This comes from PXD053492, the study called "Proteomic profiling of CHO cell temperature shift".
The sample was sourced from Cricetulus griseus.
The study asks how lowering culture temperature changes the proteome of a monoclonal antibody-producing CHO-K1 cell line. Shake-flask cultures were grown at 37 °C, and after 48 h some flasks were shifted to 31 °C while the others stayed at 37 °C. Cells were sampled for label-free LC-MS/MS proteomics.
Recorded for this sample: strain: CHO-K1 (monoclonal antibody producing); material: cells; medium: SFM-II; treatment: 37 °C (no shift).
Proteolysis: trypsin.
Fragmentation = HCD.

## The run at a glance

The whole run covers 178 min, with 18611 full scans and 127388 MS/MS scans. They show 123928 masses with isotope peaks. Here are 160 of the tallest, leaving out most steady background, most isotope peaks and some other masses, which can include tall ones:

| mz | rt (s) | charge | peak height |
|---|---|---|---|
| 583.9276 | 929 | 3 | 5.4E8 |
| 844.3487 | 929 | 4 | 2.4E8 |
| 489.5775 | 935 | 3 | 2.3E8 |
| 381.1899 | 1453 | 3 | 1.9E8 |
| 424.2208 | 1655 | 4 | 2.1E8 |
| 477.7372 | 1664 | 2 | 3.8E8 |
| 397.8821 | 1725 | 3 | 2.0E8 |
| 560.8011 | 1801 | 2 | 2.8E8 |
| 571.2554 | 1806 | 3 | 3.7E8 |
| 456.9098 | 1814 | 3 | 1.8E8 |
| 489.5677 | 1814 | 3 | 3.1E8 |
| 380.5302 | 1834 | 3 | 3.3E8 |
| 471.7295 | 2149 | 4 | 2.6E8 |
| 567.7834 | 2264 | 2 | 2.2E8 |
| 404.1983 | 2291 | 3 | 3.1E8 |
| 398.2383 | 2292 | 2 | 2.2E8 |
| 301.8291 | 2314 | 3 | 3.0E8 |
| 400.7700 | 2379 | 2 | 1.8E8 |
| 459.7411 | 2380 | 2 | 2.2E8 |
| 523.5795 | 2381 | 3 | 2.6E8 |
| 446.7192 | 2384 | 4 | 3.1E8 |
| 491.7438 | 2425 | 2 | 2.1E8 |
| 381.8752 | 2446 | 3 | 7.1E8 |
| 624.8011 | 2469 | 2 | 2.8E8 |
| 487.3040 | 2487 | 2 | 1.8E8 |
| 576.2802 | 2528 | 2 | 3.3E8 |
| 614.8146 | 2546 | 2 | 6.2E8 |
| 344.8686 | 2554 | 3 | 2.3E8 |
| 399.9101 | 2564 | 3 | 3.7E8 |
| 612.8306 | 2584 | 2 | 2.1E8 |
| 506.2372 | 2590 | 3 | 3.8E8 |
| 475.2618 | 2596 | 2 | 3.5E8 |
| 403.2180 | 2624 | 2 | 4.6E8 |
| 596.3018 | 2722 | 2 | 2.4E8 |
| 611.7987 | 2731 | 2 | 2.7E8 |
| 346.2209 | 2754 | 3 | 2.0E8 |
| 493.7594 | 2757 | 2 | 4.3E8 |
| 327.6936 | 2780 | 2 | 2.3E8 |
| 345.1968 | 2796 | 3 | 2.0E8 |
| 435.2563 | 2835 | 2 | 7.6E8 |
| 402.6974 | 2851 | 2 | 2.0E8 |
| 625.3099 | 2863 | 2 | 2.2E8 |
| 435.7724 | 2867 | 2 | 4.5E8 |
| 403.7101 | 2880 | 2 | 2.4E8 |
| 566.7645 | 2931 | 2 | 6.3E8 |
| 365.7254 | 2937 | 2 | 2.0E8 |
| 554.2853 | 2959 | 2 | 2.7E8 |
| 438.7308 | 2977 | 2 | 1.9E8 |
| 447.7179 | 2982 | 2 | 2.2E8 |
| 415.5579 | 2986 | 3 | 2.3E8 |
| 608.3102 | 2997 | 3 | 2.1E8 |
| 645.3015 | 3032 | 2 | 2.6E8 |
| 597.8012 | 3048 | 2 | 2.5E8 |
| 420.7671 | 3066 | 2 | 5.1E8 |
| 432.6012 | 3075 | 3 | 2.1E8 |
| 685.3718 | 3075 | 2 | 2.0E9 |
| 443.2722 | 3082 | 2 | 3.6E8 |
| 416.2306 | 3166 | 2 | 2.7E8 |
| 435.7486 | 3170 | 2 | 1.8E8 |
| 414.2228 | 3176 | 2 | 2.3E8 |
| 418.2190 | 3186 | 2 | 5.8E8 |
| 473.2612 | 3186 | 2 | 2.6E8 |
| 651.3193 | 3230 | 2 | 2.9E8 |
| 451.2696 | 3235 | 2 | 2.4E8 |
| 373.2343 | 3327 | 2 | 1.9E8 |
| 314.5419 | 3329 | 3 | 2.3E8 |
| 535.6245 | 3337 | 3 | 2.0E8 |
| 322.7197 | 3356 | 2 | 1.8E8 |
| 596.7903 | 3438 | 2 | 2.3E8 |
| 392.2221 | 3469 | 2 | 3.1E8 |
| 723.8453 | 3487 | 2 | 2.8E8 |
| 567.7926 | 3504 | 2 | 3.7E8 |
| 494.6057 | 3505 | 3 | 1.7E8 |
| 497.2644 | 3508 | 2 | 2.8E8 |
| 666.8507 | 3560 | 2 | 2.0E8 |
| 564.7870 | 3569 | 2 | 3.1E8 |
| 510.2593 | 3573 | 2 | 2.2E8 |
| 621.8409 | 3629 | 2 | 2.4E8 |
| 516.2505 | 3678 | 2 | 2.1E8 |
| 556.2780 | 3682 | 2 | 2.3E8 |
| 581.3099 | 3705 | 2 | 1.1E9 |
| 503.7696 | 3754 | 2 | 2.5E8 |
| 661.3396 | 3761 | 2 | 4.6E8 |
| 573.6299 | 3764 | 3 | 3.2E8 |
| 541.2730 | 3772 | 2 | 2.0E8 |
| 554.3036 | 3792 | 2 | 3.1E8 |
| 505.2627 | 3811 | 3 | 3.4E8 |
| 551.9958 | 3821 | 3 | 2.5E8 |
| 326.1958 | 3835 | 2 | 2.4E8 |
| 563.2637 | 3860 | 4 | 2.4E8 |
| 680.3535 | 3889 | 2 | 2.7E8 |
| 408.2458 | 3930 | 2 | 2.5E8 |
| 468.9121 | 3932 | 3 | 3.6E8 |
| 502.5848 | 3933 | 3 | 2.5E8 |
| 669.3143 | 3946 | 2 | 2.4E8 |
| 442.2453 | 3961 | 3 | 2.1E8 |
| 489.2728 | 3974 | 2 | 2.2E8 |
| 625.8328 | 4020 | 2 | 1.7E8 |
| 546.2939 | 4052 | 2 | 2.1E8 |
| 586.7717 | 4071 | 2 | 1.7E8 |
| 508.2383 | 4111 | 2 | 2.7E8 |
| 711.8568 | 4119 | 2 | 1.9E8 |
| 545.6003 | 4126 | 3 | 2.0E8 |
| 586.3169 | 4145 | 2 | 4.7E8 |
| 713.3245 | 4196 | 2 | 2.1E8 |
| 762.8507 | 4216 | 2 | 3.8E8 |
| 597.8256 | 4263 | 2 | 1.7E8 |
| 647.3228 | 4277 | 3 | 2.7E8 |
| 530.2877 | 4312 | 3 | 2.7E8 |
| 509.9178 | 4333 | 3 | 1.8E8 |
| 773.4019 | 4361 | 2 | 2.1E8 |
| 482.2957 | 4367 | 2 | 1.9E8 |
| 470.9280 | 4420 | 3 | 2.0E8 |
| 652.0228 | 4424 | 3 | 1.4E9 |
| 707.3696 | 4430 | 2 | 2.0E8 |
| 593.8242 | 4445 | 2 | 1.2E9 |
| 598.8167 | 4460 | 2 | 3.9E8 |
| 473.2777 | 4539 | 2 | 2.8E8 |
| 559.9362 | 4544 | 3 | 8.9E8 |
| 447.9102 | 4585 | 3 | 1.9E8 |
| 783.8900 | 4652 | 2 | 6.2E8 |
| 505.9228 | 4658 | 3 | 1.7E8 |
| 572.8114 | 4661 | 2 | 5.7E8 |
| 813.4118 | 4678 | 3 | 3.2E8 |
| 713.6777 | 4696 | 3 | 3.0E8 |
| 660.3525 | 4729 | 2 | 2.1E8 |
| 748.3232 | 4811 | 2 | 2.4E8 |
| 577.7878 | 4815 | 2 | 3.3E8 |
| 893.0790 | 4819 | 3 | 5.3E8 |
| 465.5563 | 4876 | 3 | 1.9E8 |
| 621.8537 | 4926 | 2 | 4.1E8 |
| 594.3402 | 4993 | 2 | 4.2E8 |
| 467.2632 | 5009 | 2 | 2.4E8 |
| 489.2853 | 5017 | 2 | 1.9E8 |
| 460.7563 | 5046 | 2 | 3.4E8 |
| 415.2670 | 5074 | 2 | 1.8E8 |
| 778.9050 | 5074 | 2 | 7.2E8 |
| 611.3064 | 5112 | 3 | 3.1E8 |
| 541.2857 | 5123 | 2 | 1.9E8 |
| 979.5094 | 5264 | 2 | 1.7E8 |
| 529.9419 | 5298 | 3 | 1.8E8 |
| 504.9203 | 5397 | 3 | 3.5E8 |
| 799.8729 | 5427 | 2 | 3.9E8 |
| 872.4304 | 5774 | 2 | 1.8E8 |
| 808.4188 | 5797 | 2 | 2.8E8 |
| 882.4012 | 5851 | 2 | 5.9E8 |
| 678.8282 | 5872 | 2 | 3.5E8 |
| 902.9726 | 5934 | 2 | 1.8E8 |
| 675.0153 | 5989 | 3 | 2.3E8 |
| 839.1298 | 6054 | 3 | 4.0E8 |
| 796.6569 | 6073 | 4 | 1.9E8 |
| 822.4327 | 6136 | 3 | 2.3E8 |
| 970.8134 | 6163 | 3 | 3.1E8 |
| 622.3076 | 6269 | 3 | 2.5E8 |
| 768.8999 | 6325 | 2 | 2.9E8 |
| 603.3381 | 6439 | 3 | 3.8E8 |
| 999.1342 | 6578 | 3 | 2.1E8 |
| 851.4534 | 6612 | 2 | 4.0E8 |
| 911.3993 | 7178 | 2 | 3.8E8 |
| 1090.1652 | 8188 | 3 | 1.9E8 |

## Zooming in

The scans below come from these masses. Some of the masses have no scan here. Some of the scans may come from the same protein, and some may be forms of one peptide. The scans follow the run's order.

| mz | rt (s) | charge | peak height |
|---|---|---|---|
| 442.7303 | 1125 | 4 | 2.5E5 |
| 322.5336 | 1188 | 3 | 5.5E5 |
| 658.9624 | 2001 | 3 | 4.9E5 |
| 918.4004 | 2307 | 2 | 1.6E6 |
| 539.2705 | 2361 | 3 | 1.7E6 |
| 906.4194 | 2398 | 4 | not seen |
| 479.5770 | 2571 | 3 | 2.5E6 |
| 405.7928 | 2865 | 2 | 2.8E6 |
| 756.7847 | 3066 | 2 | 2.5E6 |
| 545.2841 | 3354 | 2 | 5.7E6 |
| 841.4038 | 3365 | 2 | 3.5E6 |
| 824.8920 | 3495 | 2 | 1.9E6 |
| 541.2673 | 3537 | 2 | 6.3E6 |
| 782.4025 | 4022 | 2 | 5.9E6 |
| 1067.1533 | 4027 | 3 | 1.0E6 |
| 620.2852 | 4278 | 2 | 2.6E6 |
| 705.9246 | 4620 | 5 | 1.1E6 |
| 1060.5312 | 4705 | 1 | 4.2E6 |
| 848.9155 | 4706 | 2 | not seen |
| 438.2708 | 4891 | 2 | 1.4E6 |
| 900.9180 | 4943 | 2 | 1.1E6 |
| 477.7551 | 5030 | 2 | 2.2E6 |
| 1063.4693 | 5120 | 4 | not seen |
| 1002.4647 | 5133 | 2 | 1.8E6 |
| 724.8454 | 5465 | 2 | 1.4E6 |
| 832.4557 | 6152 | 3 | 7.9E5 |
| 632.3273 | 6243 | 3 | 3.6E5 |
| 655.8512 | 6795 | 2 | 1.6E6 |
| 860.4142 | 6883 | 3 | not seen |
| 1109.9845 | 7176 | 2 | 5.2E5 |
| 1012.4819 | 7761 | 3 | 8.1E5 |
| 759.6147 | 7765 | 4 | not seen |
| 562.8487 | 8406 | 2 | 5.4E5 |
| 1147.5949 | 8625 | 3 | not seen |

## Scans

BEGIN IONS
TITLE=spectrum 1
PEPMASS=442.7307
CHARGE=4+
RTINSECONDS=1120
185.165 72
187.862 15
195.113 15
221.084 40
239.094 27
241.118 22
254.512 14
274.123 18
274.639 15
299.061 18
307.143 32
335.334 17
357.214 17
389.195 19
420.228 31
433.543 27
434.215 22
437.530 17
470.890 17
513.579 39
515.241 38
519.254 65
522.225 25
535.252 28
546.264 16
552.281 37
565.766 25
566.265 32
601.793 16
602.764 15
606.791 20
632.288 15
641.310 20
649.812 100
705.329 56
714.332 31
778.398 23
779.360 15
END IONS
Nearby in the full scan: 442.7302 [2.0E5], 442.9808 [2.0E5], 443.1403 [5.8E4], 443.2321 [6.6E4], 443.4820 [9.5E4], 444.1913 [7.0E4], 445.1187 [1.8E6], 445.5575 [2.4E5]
What each peak is:
307.143,y2 +C[Carbamidomethyl]K
420.228,y3 +I
535.252,y4 +D
389.195,y6^2+ +NK
515.241,y8^2+ +HD
565.766,y9^2+ +T
649.812,y11^2+ +PA
433.543,y11^3+
714.332,y12^2+ +E
519.254,y13^3+ +K
552.281,y14^3+ +V
705.329,y12-H2O^2+
185.165,a2
274.123,int(IC[Carbamidomethyl])
357.214,int(VKE)
566.265,y9^2+ isotope
First choice: IVKEPATHDNKDIC[Carbamidomethyl]K
Est. probability: 99%

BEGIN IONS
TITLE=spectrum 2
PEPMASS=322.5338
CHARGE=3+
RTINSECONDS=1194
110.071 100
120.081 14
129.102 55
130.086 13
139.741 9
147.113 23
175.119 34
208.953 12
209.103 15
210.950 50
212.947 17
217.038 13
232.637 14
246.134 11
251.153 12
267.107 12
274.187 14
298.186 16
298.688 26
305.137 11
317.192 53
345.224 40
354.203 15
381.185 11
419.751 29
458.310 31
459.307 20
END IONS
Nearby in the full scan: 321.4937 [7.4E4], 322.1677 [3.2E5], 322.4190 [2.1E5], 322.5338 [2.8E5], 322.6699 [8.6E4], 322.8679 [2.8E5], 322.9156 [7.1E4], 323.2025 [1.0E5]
What each peak is:
175.119,y1 +R
274.187,y2 +V
345.224,y3 +A
458.310,y4 +L
298.186,y5^2+ +H
354.203,b3-NH3
246.134,b4-NH3^2+
110.071,imm. H
First choice: KIEHLAVR
Est. probability: 99%

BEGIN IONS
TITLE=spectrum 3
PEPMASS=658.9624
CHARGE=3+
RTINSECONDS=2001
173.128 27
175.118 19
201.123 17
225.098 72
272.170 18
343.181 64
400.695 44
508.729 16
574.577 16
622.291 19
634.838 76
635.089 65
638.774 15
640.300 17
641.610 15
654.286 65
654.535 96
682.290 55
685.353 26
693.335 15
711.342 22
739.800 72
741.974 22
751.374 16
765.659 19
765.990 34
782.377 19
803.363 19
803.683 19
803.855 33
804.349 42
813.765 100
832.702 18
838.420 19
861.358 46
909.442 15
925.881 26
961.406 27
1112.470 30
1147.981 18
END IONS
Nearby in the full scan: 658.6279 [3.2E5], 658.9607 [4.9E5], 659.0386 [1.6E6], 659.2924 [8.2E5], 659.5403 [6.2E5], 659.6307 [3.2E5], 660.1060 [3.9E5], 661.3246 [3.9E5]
What each peak is:
175.118,y1 +R
751.374,y7
838.420,y8 +S
909.442,y9 +A
First choice: SKSDSETNSEASSSSMALR selected as M+1
Est. probability: 60%

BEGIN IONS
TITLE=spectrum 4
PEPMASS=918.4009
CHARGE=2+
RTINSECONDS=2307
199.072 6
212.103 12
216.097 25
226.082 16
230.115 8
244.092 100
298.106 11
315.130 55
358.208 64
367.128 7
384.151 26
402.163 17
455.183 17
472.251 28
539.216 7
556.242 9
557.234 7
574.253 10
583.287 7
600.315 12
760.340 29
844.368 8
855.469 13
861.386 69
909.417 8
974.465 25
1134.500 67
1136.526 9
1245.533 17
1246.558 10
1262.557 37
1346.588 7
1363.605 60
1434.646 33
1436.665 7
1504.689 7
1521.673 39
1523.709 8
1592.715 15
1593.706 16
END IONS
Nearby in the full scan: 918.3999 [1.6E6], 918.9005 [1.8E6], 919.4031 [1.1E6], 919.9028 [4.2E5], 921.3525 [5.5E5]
What each peak is:
358.208,y3 +PNK
472.251,y4 +N
600.315,y5 +Q
760.340,y6 +C[Carbamidomethyl]
861.386,y7 +T
974.465,y8 +I
1134.500,y9 +C[Carbamidomethyl]
1262.557,y10 +Q
1363.605,y11 +T
1434.646,y12 +A
1521.673,y13 +S
1592.715,y14 +A
244.092,b2 +NE
315.130,b3 +A
402.163,b4 +S
583.287,y5-NH3
844.368,y7-NH3
1245.533,y10-NH3
1346.588,y11-NH3
226.082,b2-H2O
298.106,b3-NH3
384.151,b4-H2O
216.097,a2
212.103,int(NP)
230.115,int(TQ)
1593.706,y14 isotope
First choice: NEASATQC[Carbamidomethyl]ITC[Carbamidomethyl]QNPNK
Est. probability: 99%

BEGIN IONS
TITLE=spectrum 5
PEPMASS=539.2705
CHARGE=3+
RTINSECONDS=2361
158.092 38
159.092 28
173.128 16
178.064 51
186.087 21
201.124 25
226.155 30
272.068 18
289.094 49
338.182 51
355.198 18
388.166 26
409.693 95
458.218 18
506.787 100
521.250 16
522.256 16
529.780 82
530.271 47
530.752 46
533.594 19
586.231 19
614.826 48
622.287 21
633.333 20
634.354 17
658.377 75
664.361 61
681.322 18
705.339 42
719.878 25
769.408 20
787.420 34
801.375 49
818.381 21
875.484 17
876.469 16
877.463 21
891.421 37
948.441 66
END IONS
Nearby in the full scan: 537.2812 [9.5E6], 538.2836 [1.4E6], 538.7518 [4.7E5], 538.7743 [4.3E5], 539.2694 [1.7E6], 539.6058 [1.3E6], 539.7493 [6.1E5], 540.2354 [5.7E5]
What each peak is:
658.377,y6
787.420,y7 +E
506.787,y9^2+ +PK
614.826,y11^2+ +SE
664.361,y12^2+ +V
289.094,b2 +C[Carbamidomethyl]Q
388.166,b3 +V
769.408,y7-H2O
719.878,y13-NH3^2+
272.068,b2-NH3
586.231,b5-H2O
533.594,precursor-NH3^3+
355.198,int(EPK)
First choice: C[Carbamidomethyl]QVSEPKEPETAIK
Est. probability: 90%

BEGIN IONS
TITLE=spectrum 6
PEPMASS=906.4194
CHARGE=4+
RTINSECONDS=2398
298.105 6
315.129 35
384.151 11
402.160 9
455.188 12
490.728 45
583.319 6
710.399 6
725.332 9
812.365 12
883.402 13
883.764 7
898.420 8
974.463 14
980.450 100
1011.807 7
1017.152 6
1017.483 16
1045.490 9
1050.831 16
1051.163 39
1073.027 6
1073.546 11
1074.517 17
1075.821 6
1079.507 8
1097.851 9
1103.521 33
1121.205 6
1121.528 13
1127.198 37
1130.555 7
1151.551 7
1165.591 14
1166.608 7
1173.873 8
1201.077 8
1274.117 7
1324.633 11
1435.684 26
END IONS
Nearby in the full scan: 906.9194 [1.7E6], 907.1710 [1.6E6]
What each peak is:
725.332,y7
812.365,y8 +S
883.402,y9 +A
980.450,y10 +P
490.728,y10^2+
1079.507,y11 +V
1435.684,y15
1073.027,y21^2+
1274.117,y24^2+ +C[Carbamidomethyl]QN
1324.633,y25^2+ +T
974.463,y27^3+ +C[Carbamidomethyl]I
1017.152,y28^3+ +Q
1050.831,y29^3+ +T
1074.517,y30^3+ +A
1103.521,y31^3+ +S
1127.198,y32^3+ +A
315.129,b3 +NEA
402.160,b4 +S
298.105,b3-NH3
384.151,b4-H2O
455.188,b5-H2O
710.399,int(PNKQNK)
1017.483,y28^3+ isotope
1051.163,y29^3+ isotope
First choice: NEASATQC[Carbamidomethyl]ITC[Carbamidomethyl]QNPNKQNKPTSAVPASSSSETSK
Est. probability: 90%

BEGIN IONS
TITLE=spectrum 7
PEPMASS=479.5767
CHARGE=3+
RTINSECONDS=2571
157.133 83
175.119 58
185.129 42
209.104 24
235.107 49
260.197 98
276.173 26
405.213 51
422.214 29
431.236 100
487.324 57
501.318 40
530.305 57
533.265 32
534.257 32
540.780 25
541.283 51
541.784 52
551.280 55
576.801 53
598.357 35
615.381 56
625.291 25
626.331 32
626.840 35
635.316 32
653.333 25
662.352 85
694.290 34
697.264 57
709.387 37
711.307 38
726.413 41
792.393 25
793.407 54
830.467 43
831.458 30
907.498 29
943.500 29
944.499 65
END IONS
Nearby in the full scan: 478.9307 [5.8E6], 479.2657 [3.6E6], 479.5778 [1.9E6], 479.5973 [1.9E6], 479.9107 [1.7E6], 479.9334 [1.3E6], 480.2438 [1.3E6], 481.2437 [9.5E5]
What each peak is:
260.197,y2 +LK
487.324,y4 +NI
615.381,y5 +Q
276.173,b2 +KF
405.213,b3 +E
534.257,b4 +E
694.290,b5 +C[Carbamidomethyl]
598.357,y5-NH3
726.413,y6-NH3
First choice: KFEEC[Carbamidomethyl]QQNILK
Est. probability: 99%

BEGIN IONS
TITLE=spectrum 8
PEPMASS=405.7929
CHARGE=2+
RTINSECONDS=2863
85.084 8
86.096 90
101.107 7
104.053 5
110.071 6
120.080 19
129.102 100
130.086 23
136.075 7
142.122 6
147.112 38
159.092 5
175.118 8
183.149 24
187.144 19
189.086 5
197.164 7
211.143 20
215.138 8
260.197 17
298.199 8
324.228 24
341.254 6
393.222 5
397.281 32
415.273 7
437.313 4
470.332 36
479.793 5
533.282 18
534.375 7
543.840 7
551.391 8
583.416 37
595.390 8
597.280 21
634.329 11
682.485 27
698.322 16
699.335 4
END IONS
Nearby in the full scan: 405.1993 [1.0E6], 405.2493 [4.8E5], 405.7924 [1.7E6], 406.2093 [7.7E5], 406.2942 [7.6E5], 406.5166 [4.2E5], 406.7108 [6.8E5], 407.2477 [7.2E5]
What each peak is:
147.112,y1 +K
260.197,y2 +L
470.332,y4 +PL
583.416,y5 +L
682.485,y6 +V
341.254,b3 +KVL
551.391,b5 +PL
129.102,y1-H2O
130.086,y1-NH3
211.143,b2-NH3
324.228,b3-NH3
101.107,a1
397.281,precursor-NH3^2+
437.313,int(LPLL)
86.096,imm. L/I
First choice: KVLPLLK
Est. probability: 99%

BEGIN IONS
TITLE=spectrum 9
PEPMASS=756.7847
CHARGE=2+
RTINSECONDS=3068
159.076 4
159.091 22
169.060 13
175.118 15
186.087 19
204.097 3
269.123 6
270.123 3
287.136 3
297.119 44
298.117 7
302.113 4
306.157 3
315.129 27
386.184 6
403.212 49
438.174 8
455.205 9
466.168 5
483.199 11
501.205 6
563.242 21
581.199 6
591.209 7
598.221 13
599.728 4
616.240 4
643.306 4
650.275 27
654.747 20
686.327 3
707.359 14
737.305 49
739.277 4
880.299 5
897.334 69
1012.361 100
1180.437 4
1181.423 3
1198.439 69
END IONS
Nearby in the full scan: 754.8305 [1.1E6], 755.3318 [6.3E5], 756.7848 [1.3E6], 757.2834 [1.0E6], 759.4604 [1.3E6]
What each peak is:
175.118,y1 +R
306.157,y2 +M
403.212,y3 +P
563.242,y4 +C[Carbamidomethyl]
650.275,y5 +S
737.305,y6 +S
897.334,y7 +C[Carbamidomethyl]
1012.361,y8 +D
1198.439,y9 +W
599.728,y9^2+
315.129,b3 +EGQ
501.205,b4 +W
616.240,b5 +D
386.184,y3-NH3
1180.437,y9-H2O
1181.423,y9-NH3
591.209,y9-NH3^2+
654.747,y10-H2O^2+
169.060,b2-H2O
297.119,b3-H2O
483.199,b4-H2O
598.221,b5-H2O
159.076,a2
287.136,a3
186.087,int(GQ)
302.113,int(WD)
159.091,imm. W
First choice: EGQWDC[Carbamidomethyl]SSC[Carbamidomethyl]PMR
Est. probability: 99%

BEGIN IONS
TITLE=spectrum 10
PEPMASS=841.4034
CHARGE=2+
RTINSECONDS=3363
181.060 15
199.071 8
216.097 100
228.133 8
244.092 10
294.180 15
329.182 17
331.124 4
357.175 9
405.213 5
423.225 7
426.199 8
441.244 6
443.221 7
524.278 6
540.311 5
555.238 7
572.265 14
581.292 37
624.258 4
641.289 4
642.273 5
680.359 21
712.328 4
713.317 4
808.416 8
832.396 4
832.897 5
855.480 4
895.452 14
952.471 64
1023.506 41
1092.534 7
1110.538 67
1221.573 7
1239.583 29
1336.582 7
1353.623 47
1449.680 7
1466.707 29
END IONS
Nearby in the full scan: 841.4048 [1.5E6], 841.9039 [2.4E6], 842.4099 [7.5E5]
What each peak is:
294.180,y2 +FK
423.225,y3 +E
581.292,y5 +GT
680.359,y6 +V
808.416,y7 +Q
895.452,y8 +S
952.471,y9 +G
1023.506,y10 +A
1110.538,y11 +S
1239.583,y12 +E
1353.623,y13 +N
1466.707,y14 +L
216.097,b2 +SQ
329.182,b3 +L
443.221,b4 +N
572.265,b5 +E
405.213,y3-H2O
1092.534,y11-H2O
1221.573,y12-H2O
1449.680,y14-NH3
199.071,b2-NH3
426.199,b4-NH3
555.238,b5-NH3
641.289,b6-H2O
642.273,b6-NH3
712.328,b7-H2O
832.396,precursor-H2O^2+
832.897,precursor-NH3^2+
228.133,int(LN)
244.092,int(NE)
331.124,int(NES)
357.175,int(LNE)
First choice: SQLNESAGSQVGTEFK
Est. probability: 99%

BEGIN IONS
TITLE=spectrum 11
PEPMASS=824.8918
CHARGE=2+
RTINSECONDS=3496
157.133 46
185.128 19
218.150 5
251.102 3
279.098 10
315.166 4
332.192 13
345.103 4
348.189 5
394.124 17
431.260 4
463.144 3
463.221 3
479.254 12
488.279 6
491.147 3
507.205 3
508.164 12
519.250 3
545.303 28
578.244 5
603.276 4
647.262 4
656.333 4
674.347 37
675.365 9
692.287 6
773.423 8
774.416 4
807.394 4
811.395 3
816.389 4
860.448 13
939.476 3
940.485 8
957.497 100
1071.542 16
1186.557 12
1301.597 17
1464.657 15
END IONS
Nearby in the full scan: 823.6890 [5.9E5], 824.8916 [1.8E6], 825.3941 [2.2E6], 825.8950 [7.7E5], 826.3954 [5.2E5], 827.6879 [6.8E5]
What each peak is:
218.150,y2 +AK
332.192,y3 +N
431.260,y4 +V
488.279,y5 +G
545.303,y6 +G
674.347,y7 +E
860.448,y9 +SV
957.497,y10 +P
479.254,y10^2+
1071.542,y11 +N
1186.557,y12 +D
1301.597,y13 +D
1464.657,y14 +Y
185.128,b2 +AI
348.189,b3 +Y
463.221,b4 +D
578.244,b5 +D
692.287,b6 +N
315.166,y3-NH3
656.333,y7-H2O
157.133,a2
816.389,precursor-NH3^2+
251.102,int(YD-CO)
279.098,int(YD)
345.103,int(DDN)
394.124,int(YDD)
507.205,int(IYDD)
508.164,int(YDDN)
First choice: AIYDDNPSVEGGVNAK
Est. probability: 99%

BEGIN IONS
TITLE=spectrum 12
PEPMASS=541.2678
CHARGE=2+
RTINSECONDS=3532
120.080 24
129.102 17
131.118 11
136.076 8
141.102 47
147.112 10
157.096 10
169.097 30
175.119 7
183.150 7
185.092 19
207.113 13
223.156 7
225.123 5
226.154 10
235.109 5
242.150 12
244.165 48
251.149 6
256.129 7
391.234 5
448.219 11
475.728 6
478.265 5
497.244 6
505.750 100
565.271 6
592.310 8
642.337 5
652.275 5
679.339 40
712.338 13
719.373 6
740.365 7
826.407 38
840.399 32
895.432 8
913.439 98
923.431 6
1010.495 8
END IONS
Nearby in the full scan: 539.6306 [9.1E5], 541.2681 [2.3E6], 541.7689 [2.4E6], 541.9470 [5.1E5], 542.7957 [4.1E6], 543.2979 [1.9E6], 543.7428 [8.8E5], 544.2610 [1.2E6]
What each peak is:
147.112,y1 +K
244.165,y2 +P
391.234,y3 +F
478.265,y4 +S
592.310,y5 +N
679.339,y6 +S
826.407,y7 +F
913.439,y8 +S
1010.495,y9 +P
505.750,y9^2+
169.097,b2 +AP
256.129,b3 +S
129.102,y1-H2O
226.154,y2-H2O
895.432,y8-H2O
448.219,y8-H2O^2+
141.102,a2
157.096,int(PS-CO)
185.092,int(PS)
207.113,int(SF-CO)
235.109,int(SF)
120.080,imm. F
First choice: APSFSNSFPK
Est. probability: 99%

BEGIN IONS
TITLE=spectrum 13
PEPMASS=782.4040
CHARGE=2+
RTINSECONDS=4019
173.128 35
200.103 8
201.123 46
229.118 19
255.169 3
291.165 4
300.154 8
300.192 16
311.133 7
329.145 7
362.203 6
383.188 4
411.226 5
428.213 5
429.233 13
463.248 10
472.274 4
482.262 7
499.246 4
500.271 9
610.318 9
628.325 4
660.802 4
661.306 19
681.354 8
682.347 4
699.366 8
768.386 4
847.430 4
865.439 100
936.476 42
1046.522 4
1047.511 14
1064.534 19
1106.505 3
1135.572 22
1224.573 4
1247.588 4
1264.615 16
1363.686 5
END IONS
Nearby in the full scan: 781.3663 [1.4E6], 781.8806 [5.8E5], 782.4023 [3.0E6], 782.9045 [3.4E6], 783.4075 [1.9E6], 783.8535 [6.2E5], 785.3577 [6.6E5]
What each peak is:
291.165,y3 +GSK
362.203,y4 +A
463.248,y5 +T
610.318,y6 +F
681.354,y7 +A
768.386,y8 +S
865.439,y9 +P
936.476,y10 +A
1064.534,y11 +Q
1135.572,y12 +A
1264.615,y13 +E
1363.686,y14 +V
682.347,y14^2+
201.123,b2 +SI
300.192,b3 +V
429.233,b4 +E
500.271,b5 +A
628.325,b6 +Q
699.366,b7 +A
847.430,y9-H2O
1046.522,y11-H2O
1047.511,y11-NH3
1247.588,y13-NH3
411.226,b4-H2O
482.262,b5-H2O
173.128,a2
472.274,a5
200.103,int(AQ)
229.118,int(VE)
300.154,int(VEA)
311.133,int(EAQ-H2O)
329.145,int(EAQ)
428.213,int(VEAQ)
First choice: SIVEAQAPSAFTAGSK
Est. probability: 99%

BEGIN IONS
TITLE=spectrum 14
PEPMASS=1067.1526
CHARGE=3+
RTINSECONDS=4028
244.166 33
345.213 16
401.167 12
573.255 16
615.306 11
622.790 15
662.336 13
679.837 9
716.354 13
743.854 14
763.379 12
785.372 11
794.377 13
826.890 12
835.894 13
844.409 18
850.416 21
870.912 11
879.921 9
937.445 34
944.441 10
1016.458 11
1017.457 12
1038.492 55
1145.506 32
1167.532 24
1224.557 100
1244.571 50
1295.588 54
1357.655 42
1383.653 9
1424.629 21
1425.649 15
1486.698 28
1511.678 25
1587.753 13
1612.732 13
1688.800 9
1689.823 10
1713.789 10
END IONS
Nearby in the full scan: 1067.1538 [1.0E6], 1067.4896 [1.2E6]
What each peak is:
244.166,y2 +PK
345.213,y3 +T
662.336,y6 +SET
763.379,y7 +T
850.416,y8 +S
937.445,y9 +S
1038.492,y10 +T
1167.532,y11 +E
1224.557,y12 +G
1295.588,y13 +A
1424.629,y14 +E
1511.678,y15 +S
1612.732,y16 +T
615.306,b5
716.354,b6 +T
844.409,b7 +Q
1016.458,b9 +GD
1145.506,b10 +E
573.255,b10^2+
1244.571,b11 +V
622.790,b11^2+
1357.655,b12 +I
1486.698,b13 +E
743.854,b13^2+
1587.753,b14 +T
794.377,b14^2+
1688.800,b15 +T
785.372,b14-H2O^2+
835.894,b15-H2O^2+
401.167,int(GDEV)
1017.457,b9 isotope
First choice: ERTDLTQGDEVIETTSEAGETSSTSETTPK
Est. probability: 99%

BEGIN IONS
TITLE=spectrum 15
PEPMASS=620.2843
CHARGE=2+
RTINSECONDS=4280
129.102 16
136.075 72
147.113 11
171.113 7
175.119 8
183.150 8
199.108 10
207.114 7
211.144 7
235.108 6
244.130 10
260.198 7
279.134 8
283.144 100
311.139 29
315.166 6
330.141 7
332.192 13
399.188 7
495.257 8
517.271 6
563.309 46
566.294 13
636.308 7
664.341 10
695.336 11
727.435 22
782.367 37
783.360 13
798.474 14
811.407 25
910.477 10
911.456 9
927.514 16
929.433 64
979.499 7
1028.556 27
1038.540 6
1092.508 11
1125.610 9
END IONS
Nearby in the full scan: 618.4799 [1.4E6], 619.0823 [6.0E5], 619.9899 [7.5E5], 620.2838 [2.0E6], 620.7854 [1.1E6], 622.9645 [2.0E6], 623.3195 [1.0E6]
What each peak is:
147.113,y1 +K
332.192,y3 +NA
495.257,y4 +Y
566.294,y5 +A
695.336,y6 +E
782.367,y7 +S
929.433,y8 +F
1092.508,y9 +Y
311.139,b2 +FY
129.102,y1-H2O
315.166,y3-NH3
283.144,a2
207.114,int(FS-CO)
235.108,int(FS)
136.075,imm. Y
First choice: FYFSEAYNAK
Est. probability: 99%

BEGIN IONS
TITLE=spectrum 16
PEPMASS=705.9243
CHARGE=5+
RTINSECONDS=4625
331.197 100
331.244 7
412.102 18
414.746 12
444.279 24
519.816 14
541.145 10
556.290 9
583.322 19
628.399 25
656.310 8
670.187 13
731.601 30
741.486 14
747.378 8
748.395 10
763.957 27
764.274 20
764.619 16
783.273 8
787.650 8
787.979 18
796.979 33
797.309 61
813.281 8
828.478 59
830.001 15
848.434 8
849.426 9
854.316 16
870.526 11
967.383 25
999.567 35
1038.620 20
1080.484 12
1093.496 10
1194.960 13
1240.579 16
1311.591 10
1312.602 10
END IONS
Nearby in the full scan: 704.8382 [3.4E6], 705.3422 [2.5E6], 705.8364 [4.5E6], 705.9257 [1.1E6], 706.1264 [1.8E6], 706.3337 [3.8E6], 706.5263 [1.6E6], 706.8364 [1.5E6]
What each peak is:
828.478,y7
414.746,y7^2+
1038.620,y9 +PL
519.816,y9^2+
813.281,b16^2+
731.601,b21^3+
763.957,b22^3+ +P
1194.960,b23^2+ +V
796.979,b23^3+
830.001,b24^3+ +V
797.309,b23^3+ isotope
First choice: SHETDGGSAHGDEDDDGPHFEPVVPLPDKIEVK
Est. probability: 60%

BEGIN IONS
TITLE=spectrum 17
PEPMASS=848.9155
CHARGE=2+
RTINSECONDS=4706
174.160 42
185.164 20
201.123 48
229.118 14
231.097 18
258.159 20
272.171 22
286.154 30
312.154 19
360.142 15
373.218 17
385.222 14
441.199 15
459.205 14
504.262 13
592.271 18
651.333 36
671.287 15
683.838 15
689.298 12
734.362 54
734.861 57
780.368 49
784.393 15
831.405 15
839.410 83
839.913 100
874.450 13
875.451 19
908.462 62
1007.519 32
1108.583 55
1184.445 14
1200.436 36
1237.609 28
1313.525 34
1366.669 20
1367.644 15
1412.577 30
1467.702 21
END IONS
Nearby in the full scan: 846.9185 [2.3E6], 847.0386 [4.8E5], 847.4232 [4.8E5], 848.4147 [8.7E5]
What each peak is:
272.171,y2 +PR
373.218,y3 +T
504.262,y4 +M
651.333,y5 +F
780.368,y6 +E
908.462,y7 +K
1007.519,y8 +V
1108.583,y9 +T
1237.609,y10 +E
1366.669,y11 +E
683.838,y11^2+
1467.702,y12 +T
734.362,y12^2+
229.118,b2 +EV
459.205,b4 +TE
689.298,b6 +ET
312.154,b3-H2O
441.199,b4-H2O
671.287,b6-H2O
201.123,a2
839.410,precursor-H2O^2+
839.913,precursor-NH3^2+
231.097,int(TE)
360.142,int(TEE)
734.861,y12^2+ isotope
First choice: EVTEETVKEFMTPR selected as M+1
Est. probability: 99%

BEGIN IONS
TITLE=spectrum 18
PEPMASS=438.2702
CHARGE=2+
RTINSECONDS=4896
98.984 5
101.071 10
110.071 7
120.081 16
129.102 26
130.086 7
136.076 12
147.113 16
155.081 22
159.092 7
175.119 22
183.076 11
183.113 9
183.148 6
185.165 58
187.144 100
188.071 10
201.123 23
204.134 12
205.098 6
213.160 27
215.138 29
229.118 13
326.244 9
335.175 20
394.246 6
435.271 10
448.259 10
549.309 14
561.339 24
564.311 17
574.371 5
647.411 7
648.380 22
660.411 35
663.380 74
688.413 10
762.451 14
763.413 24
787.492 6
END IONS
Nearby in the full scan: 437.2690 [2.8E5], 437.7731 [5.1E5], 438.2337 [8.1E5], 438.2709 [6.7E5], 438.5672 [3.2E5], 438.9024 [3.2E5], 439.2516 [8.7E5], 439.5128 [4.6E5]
What each peak is:
175.119,y1 +R
435.271,y3 +FL
564.311,y4 +E
663.380,y5 +V
762.451,y6 +V
213.160,b2 +IV
185.165,a2
120.081,imm. F
First choice: IVVEFLR
Est. probability: 99%

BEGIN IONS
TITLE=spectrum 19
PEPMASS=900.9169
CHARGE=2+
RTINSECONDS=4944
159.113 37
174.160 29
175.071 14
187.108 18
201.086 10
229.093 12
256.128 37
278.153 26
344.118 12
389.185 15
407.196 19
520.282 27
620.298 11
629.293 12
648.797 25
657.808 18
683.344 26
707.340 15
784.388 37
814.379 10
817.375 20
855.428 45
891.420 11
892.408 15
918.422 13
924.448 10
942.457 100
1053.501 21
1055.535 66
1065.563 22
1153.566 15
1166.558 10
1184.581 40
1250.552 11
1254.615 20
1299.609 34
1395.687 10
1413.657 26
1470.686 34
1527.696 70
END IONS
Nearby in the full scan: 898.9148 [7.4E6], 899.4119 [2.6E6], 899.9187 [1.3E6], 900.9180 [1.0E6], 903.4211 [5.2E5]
What each peak is:
278.153,y2 +MK
407.196,y3 +E
520.282,y4 +L
683.344,y5 +Y
784.388,y6 +T
855.428,y7 +A
942.457,y8 +S
1055.535,y9 +L
1184.581,y10 +E
1299.609,y11 +D
1413.657,y12 +N
707.340,y12^2+
1470.686,y13 +G
1527.696,y14 +G
175.071,b2 +SS
389.185,y3-H2O
924.448,y8-H2O
1166.558,y10-H2O
256.128,b3-H2O
892.408,precursor-NH3^2+
159.113,int(SV-CO)
187.108,int(SV)
229.093,int(GGN)
344.118,int(GGND)
First choice: SSVGGNDELSATYLEMK
Est. probability: 99%

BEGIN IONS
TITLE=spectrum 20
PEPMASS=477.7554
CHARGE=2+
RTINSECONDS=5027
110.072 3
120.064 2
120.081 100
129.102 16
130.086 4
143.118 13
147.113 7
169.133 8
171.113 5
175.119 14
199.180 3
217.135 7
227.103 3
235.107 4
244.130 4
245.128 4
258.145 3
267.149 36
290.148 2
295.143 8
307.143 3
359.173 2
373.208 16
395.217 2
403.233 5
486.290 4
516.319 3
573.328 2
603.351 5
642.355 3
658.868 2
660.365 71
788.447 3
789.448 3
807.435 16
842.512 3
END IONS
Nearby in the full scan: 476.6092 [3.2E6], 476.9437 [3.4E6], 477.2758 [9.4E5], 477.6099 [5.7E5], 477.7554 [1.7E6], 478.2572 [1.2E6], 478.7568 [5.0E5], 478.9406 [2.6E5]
What each peak is:
175.119,y1 +R
290.148,y2 +D
403.233,y3 +L
516.319,y4 +I
603.351,y5 +S
660.365,y6 +G
807.435,y7 +F
295.143,b2 +FF
642.355,y6-H2O
395.217,y7-H2O^2+
267.149,a2
258.145,int(GSI)
120.081,imm. F
First choice: FFGSILDR
Est. probability: 99%

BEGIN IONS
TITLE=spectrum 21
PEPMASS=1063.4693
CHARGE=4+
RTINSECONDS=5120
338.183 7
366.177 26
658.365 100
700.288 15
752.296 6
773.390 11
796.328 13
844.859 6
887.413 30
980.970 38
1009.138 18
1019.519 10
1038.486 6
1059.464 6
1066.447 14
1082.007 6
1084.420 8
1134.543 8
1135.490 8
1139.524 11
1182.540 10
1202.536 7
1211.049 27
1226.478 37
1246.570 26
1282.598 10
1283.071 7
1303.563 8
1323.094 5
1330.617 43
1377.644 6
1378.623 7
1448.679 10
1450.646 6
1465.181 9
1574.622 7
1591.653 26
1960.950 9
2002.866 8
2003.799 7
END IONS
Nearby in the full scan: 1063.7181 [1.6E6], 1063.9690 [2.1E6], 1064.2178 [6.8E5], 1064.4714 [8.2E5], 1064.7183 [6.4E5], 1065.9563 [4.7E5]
What each peak is:
658.365,y5
773.390,y6 +D
1019.519,y8 +FV
1134.543,y9 +D
1377.644,y11 +NE
1448.679,y12 +A
1960.950,y17
980.970,y17^2+
1038.486,y18^2+ +D
1082.007,y19^2+ +S
1182.540,y21^2+ +SN
1211.049,y22^2+ +G
1246.570,y23^2+ +A
1330.617,y25^2+ +PA
887.413,y25^3+
1009.138,y29^3+
752.296,b7
1066.447,b10 +KAD
1226.478,b11 +C[Carbamidomethyl]
1591.653,b15
796.328,b15^2+
844.859,b16^2+ +P
1202.536,y22-NH3^2+
1378.623,y26-H2O^2+
1574.622,b15-NH3
366.177,int(PPGN)
First choice: AAMGEEYKADC[Carbamidomethyl]PPGNPAAGSNSDPDATKANEDFVDPWTVR
Est. probability: 90%

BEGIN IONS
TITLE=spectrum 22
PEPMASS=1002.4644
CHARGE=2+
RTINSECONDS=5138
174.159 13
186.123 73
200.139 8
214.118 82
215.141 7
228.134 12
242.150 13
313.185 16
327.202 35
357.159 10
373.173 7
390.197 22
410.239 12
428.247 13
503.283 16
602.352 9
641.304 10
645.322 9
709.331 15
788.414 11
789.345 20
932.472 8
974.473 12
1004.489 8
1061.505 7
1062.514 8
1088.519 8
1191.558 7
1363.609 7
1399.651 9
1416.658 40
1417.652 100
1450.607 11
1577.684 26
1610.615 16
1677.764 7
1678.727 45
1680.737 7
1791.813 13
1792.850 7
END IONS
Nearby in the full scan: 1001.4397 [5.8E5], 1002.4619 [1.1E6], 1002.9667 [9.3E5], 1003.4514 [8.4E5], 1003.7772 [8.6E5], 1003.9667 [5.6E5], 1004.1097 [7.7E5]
What each peak is:
645.322,y5
932.472,y8 +SSL
1061.505,y9 +E
1416.658,y12 +PEE
1677.764,y14 +TC[Carbamidomethyl]
214.118,b2 +NV
327.202,b3 +I
428.247,b4 +T
1399.651,y12-NH3
410.239,b4-H2O
186.123,a2
1062.514,y9 isotope
First choice: NVITC[Carbamidomethyl]PEEESSLSYTFK
Est. probability: 90%

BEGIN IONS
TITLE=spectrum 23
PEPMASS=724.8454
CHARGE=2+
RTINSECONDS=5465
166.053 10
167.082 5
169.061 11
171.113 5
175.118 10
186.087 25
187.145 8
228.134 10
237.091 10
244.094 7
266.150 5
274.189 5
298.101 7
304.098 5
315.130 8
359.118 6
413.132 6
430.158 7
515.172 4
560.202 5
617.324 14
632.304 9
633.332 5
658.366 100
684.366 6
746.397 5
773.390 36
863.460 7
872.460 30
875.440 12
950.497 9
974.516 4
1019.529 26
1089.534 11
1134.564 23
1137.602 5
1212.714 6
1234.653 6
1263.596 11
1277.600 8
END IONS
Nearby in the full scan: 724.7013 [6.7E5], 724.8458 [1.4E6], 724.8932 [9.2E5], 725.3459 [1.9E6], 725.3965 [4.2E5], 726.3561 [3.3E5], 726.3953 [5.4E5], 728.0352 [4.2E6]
Relative to scan 21, the neutral mass is about 2802.17 Da lighter. The peaks in common include that scan's y5, y6, y8 and y9.
What each peak is:
175.118,y1 +R
274.189,y2 +V
658.366,y5 +PWT
773.390,y6 +D
872.460,y7 +V
1019.529,y8 +F
1134.564,y9 +D
1263.596,y10 +E
632.304,y10^2+
186.087,b2 +AN
315.130,b3 +E
430.158,b4 +D
169.061,b2-NH3
298.101,b3-NH3
413.132,b4-NH3
560.202,b5-NH3
244.094,int(NE)
359.118,int(NED)
First choice: ANEDFVDPWTVR
Est. probability: 99%

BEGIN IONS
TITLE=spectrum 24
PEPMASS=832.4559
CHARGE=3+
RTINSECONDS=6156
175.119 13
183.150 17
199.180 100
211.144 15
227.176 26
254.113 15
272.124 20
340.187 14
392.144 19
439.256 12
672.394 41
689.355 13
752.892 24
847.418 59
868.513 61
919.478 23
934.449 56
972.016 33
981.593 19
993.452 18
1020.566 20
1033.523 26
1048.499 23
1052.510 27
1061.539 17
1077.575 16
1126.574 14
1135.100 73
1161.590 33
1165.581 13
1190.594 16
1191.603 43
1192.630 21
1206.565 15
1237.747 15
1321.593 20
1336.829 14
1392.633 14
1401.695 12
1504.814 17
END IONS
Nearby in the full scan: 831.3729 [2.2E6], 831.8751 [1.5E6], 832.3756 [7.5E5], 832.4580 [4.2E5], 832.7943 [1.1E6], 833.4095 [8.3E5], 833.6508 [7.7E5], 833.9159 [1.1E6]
What each peak is:
672.394,y6
868.513,y8 +PV
981.593,y9 +L
1237.747,y11 +QK
1336.829,y12 +V
1077.575,y20^2+
1135.100,y21^2+ +D
227.176,b2 +IL
1126.574,y21-NH3^2+
199.180,a2
340.187,int(PLE)
439.256,int(VPLE)
First choice: ILDDSDSNISVVQKLPVPLESVK
Est. probability: 90%

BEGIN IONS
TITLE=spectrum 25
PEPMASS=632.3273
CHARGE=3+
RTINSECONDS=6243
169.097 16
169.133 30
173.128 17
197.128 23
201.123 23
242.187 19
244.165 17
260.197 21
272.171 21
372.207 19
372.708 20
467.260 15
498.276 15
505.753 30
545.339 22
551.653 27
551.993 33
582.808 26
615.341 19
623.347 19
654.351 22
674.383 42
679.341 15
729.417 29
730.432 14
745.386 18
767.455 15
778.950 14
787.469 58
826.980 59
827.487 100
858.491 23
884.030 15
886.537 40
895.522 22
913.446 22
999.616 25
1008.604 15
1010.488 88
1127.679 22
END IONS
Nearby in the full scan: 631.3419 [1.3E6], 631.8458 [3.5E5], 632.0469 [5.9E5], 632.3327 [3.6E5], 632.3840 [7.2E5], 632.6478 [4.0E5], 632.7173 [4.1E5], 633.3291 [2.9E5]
Compared with scan 12, the neutral mass is about 813.44 Da heavier. Shared peaks include scan 12's y2, y6, y8, y9 and y9^2+.
What each peak is:
244.165,y2 +PK
679.341,y6
913.446,y8 +SF
1010.488,y9 +P
505.753,y9^2+
201.123,b2 +IS
615.341,b6
498.276,b5-H2O
173.128,a2
467.260,int(PAVQA)
First choice: ISFPAVQAAPSFSNSFPK
Est. probability: 90%
Likely interfering peptide: KLPVESIQIVLEELRK (3+, m/z 632.05): b2 242.187, y4 545.339, y5 674.383, y6 787.469, y7 886.537, b8 895.522, y8 999.616, b9 1008.604, y9 1127.679

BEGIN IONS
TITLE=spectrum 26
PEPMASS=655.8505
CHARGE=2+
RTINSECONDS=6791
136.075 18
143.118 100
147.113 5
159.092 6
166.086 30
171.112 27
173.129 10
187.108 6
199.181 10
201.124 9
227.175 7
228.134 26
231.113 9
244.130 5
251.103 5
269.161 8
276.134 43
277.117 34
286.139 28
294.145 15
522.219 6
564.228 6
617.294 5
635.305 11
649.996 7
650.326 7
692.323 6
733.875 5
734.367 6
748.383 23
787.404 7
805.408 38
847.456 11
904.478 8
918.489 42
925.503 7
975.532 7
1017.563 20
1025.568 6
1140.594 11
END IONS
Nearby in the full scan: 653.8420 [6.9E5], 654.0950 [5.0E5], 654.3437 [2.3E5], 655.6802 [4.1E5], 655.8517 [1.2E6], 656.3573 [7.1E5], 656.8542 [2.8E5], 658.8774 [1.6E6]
What each peak is:
166.086,y1 +F
294.145,y2 +Q
1025.568,y8
1140.594,y9 +D
171.112,b2 +GI
286.139,b3 +D
564.228,b5 +YD
692.323,b6 +K
805.408,b7 +L
918.489,b8 +I
1017.563,b9 +V
276.134,y2-H2O
277.117,y2-NH3
787.404,b7-H2O
143.118,a2
199.181,int(LI-CO)
227.175,int(LI)
228.134,int(VQ)
244.130,int(DK)
522.219,int(DYDK)
136.075,imm. Y
First choice: GIDYDKLIVQF
Est. probability: 99%

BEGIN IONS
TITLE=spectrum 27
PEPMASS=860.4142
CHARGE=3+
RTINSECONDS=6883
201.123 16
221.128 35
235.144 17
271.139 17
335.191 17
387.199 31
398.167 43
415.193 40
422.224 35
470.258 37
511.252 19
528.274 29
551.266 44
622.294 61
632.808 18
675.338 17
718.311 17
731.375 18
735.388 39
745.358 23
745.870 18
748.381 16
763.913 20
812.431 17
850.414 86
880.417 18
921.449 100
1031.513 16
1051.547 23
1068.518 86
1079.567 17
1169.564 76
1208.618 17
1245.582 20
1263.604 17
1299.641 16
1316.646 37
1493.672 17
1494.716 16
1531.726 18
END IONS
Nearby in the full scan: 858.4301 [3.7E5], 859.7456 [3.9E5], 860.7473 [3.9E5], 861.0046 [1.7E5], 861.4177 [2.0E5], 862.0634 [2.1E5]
What each peak is:
335.191,y3 +TSK
422.224,y4 +S
551.266,y5 +E
735.388,y7 +LA
850.414,y8 +D
921.449,y9 +A
1068.518,y10 +F
1169.564,y11 +T
1316.646,y12 +F
1531.726,y14 +NT
415.193,b5
528.274,b6 +I
675.338,b7 +F
1263.604,b13
398.167,b5-NH3
511.252,b6-NH3
1245.582,b13-H2O
387.199,a5
First choice: NGSGVIFGQTSNTFTFADLAESTSK
Est. probability: 99%

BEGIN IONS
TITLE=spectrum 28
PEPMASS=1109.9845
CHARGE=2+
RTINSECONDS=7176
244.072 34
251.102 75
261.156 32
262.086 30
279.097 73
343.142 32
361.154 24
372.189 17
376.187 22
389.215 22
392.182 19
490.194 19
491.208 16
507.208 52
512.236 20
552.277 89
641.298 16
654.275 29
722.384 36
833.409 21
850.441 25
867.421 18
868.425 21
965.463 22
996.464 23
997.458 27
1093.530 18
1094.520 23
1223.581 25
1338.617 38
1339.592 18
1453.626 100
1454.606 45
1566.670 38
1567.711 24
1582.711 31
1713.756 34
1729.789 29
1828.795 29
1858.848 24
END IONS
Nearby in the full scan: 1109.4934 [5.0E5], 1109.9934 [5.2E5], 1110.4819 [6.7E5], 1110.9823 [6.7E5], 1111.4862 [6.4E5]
What each peak is: none made
First choice: unidentified

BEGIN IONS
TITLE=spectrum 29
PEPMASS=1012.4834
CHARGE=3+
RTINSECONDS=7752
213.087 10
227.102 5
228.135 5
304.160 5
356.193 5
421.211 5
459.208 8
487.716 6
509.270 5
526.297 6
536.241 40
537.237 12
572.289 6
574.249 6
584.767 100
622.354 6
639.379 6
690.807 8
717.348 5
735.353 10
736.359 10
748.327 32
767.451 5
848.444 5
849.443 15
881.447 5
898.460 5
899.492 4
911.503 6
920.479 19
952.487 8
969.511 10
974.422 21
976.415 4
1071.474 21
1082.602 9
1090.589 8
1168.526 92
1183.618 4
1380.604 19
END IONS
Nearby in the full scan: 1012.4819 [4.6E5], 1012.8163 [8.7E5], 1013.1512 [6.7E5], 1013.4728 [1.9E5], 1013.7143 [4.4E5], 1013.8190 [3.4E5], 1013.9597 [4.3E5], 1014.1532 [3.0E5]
What each peak is:
304.160,y2 +ER
748.327,y6
974.422,y8 +PE
487.716,y8^2+
1071.474,y9 +P
536.241,y9^2+
1168.526,y10 +P
584.767,y10^2+
1380.604,y12 +PD
690.807,y12^2+
228.135,b2 +NL
356.193,b3 +Q
526.297,b5 +GL
639.379,b6 +L
969.511,b9 +QMA
1082.602,b10 +I
509.270,b5-NH3
622.354,b6-NH3
881.447,b8-NH3
952.487,b9-NH3
213.087,int(PD)
227.102,int(EP)
First choice: NLQGLLQMAITAGSQEPDPPPEPMSEER
Est. probability: 90%
Likely interfering peptide: GILGYTEDQVVSC[Carbamidomethyl]DFNSDSHSSTFDAGAGIALNDNFVK (4+, m/z 1013.46): y6 736.359, y7 849.443, y8 920.479, y10 1090.589

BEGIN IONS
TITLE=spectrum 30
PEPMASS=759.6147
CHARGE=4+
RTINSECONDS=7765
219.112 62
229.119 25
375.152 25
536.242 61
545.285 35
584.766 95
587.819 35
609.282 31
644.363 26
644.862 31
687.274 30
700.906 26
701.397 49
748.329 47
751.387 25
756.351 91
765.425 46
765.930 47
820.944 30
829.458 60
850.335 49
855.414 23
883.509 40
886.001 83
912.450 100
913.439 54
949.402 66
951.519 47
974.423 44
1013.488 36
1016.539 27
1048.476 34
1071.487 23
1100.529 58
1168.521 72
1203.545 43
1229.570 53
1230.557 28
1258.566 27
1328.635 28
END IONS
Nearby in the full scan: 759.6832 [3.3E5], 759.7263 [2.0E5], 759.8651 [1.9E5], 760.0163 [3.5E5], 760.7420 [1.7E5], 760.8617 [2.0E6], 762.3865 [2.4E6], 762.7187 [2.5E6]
The same neutral mass as scan 29, at another charge and at about the same time. Recurring here: that scan's y6, y8, y9, y9^2+, y10 and y10^2+.
What each peak is:
748.329,y6
974.423,y8 +PE
1071.487,y9 +P
536.242,y9^2+
1168.521,y10 +P
584.766,y10^2+
951.519,b9-H2O
First choice: NLQGLLQMAITAGSQEPDPPPEPMSEER
Est. probability: 60%

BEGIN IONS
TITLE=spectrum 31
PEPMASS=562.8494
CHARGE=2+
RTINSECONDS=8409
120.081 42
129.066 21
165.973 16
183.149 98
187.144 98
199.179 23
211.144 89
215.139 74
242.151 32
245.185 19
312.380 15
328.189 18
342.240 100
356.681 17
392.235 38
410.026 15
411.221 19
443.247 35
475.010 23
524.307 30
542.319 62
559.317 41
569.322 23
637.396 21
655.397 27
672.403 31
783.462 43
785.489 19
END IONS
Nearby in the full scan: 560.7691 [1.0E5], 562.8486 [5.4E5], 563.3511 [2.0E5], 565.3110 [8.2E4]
What each peak is:
245.185,y2 +LI
342.240,y3 +P
215.139,b2 +TL
443.247,b4 +ID
542.319,b5 +V
655.397,b6 +L
783.462,b7 +Q
524.307,b5-H2O
637.396,b6-H2O
187.144,a2
183.149,int(PL-CO)
211.144,int(PL)
242.151,int(LQ)
328.189,int(IDV)
First choice: TLIDVLQPLI
Est. probability: 99%

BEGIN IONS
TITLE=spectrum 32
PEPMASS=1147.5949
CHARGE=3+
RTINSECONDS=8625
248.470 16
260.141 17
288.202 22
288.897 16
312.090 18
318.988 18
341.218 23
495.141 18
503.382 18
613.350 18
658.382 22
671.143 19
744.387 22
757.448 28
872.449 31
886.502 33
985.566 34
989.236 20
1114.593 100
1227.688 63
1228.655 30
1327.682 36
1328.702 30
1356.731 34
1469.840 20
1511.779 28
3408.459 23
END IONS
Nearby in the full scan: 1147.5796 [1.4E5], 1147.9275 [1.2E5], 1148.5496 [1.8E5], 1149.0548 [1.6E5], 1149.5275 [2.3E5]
What each peak is:
288.202,y2 +LR
658.382,y5 +EQL
757.448,y6 +V
886.502,y7 +E
985.566,y8 +V
1114.593,y9 +E
1227.688,y10 +L
1356.731,y11 +E
1469.840,y12 +L
613.350,b5
744.387,b6 +M
872.449,b7 +Q
1327.682,b11
First choice: KLEELMQQLDVQADEEALELEVEVEQLLR selected as M+1
Est. probability: 90%

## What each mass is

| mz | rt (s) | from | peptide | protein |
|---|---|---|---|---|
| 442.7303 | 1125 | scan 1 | IVKEPATHDNKDIC[Carbamidomethyl]K | Ranbp2 |
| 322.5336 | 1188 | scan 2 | KIEHLAVR | Ranbp2 |
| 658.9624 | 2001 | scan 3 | SKSDSETNSEASSSSMALR selected as M+1 (uncertain) | Dnmt1, if the peptide is right |
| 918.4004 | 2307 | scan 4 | NEASATQC[Carbamidomethyl]ITC[Carbamidomethyl]QNPNK | Ranbp2 |
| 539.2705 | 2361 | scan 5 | C[Carbamidomethyl]QVSEPKEPETAIK | Dnmt1 |
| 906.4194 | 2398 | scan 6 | NEASATQC[Carbamidomethyl]ITC[Carbamidomethyl]QNPNKQNKPTSAVPASSSSETSK | Ranbp2 |
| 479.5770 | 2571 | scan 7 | KFEEC[Carbamidomethyl]QQNILK | Ranbp2 |
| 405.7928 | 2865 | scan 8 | KVLPLLK | Ranbp2 |
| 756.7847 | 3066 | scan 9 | EGQWDC[Carbamidomethyl]SSC[Carbamidomethyl]PMR | Ranbp2 |
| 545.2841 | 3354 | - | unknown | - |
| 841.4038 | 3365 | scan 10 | SQLNESAGSQVGTEFK | Ranbp2 |
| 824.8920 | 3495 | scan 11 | AIYDDNPSVEGGVNAK | Dnmt1 |
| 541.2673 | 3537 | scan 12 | APSFSNSFPK | Wars1 |
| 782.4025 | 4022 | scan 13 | SIVEAQAPSAFTAGSK | Ranbp2 |
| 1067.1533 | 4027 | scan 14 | ERTDLTQGDEVIETTSEAGETSSTSETTPK | Ranbp2 |
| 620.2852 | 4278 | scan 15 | FYFSEAYNAK | Dnmt1 |
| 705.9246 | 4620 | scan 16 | SHETDGGSAHGDEDDDGPHFEPVVPLPDKIEVK (uncertain) | Ranbp2, if the peptide is right |
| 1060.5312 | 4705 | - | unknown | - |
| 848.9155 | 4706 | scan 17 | EVTEETVKEFMTPR selected as M+1 | Wars1 |
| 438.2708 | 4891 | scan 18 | IVVEFLR | Dnmt1 |
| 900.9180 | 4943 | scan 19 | SSVGGNDELSATYLEMK | Ranbp2 |
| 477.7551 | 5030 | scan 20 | FFGSILDR | Dnmt1 |
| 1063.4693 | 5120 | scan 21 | AAMGEEYKADC[Carbamidomethyl]PPGNPAAGSNSDPDATKANEDFVDPWTVR | Wars1 |
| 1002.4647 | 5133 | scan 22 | NVITC[Carbamidomethyl]PEEESSLSYTFK | Ranbp2 |
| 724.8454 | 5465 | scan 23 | ANEDFVDPWTVR | Wars1 |
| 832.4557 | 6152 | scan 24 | ILDDSDSNISVVQKLPVPLESVK | Ranbp2 |
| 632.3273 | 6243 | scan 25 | ISFPAVQAAPSFSNSFPK | Wars1 |
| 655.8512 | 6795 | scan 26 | GIDYDKLIVQF | Wars1 |
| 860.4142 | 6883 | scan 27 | NGSGVIFGQTSNTFTFADLAESTSK | Ranbp2 |
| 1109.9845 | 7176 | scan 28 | unknown | - |
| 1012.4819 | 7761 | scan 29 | NLQGLLQMAITAGSQEPDPPPEPMSEER | Hsp70-binding protein 1 (A0A3L7H5B7) |
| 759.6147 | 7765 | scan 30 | NLQGLLQMAITAGSQEPDPPPEPMSEER (uncertain) | Hsp70-binding protein 1 (A0A3L7H5B7), if the peptide is right |
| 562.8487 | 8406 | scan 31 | TLIDVLQPLI | Wars1 |
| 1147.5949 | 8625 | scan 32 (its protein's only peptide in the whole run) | KLEELMQQLDVQADEEALELEVEVEQLLR selected as M+1 | Gorab (rests on one peptide) |

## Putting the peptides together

- Scans 1, 2, 4, 6, 7, 8, 9, 10, 13, 14, 19, 22, 24 and 27: 14 peptides of E3 SUMO-protein ligase RanBP2 (Ranbp2, A0A8C2QC64). These scans cover residues 271-287, 608-614, 721-743, 1320-1334, 1540-1551, 1610-1643, 1688-1719, 1810-1834, 2293-2300, 2356-2385, 2472-2488 and 2906-2916 of its 3094 residues. Scan 16 may belong here too.
- Scans 5, 11, 15, 18 and 20: 5 peptides of DNA (cytosine-5)-methyltransferase (Dnmt1, A0A9J7FUZ5). These scans cover residues 438-453, 508-514, 1079-1088, 1118-1131 and 1561-1568 of its 1613 residues. Scan 3 may belong here too.
- Scans 12, 17, 21, 23, 25, 26 and 31: 7 peptides of Tryptophan--tRNA ligase, cytoplasmic (Wars1, A0A8C2MNR7). These scans cover residues 56-95, 101-111, 282-299, 437-446 and 455-468 of its 481 residues.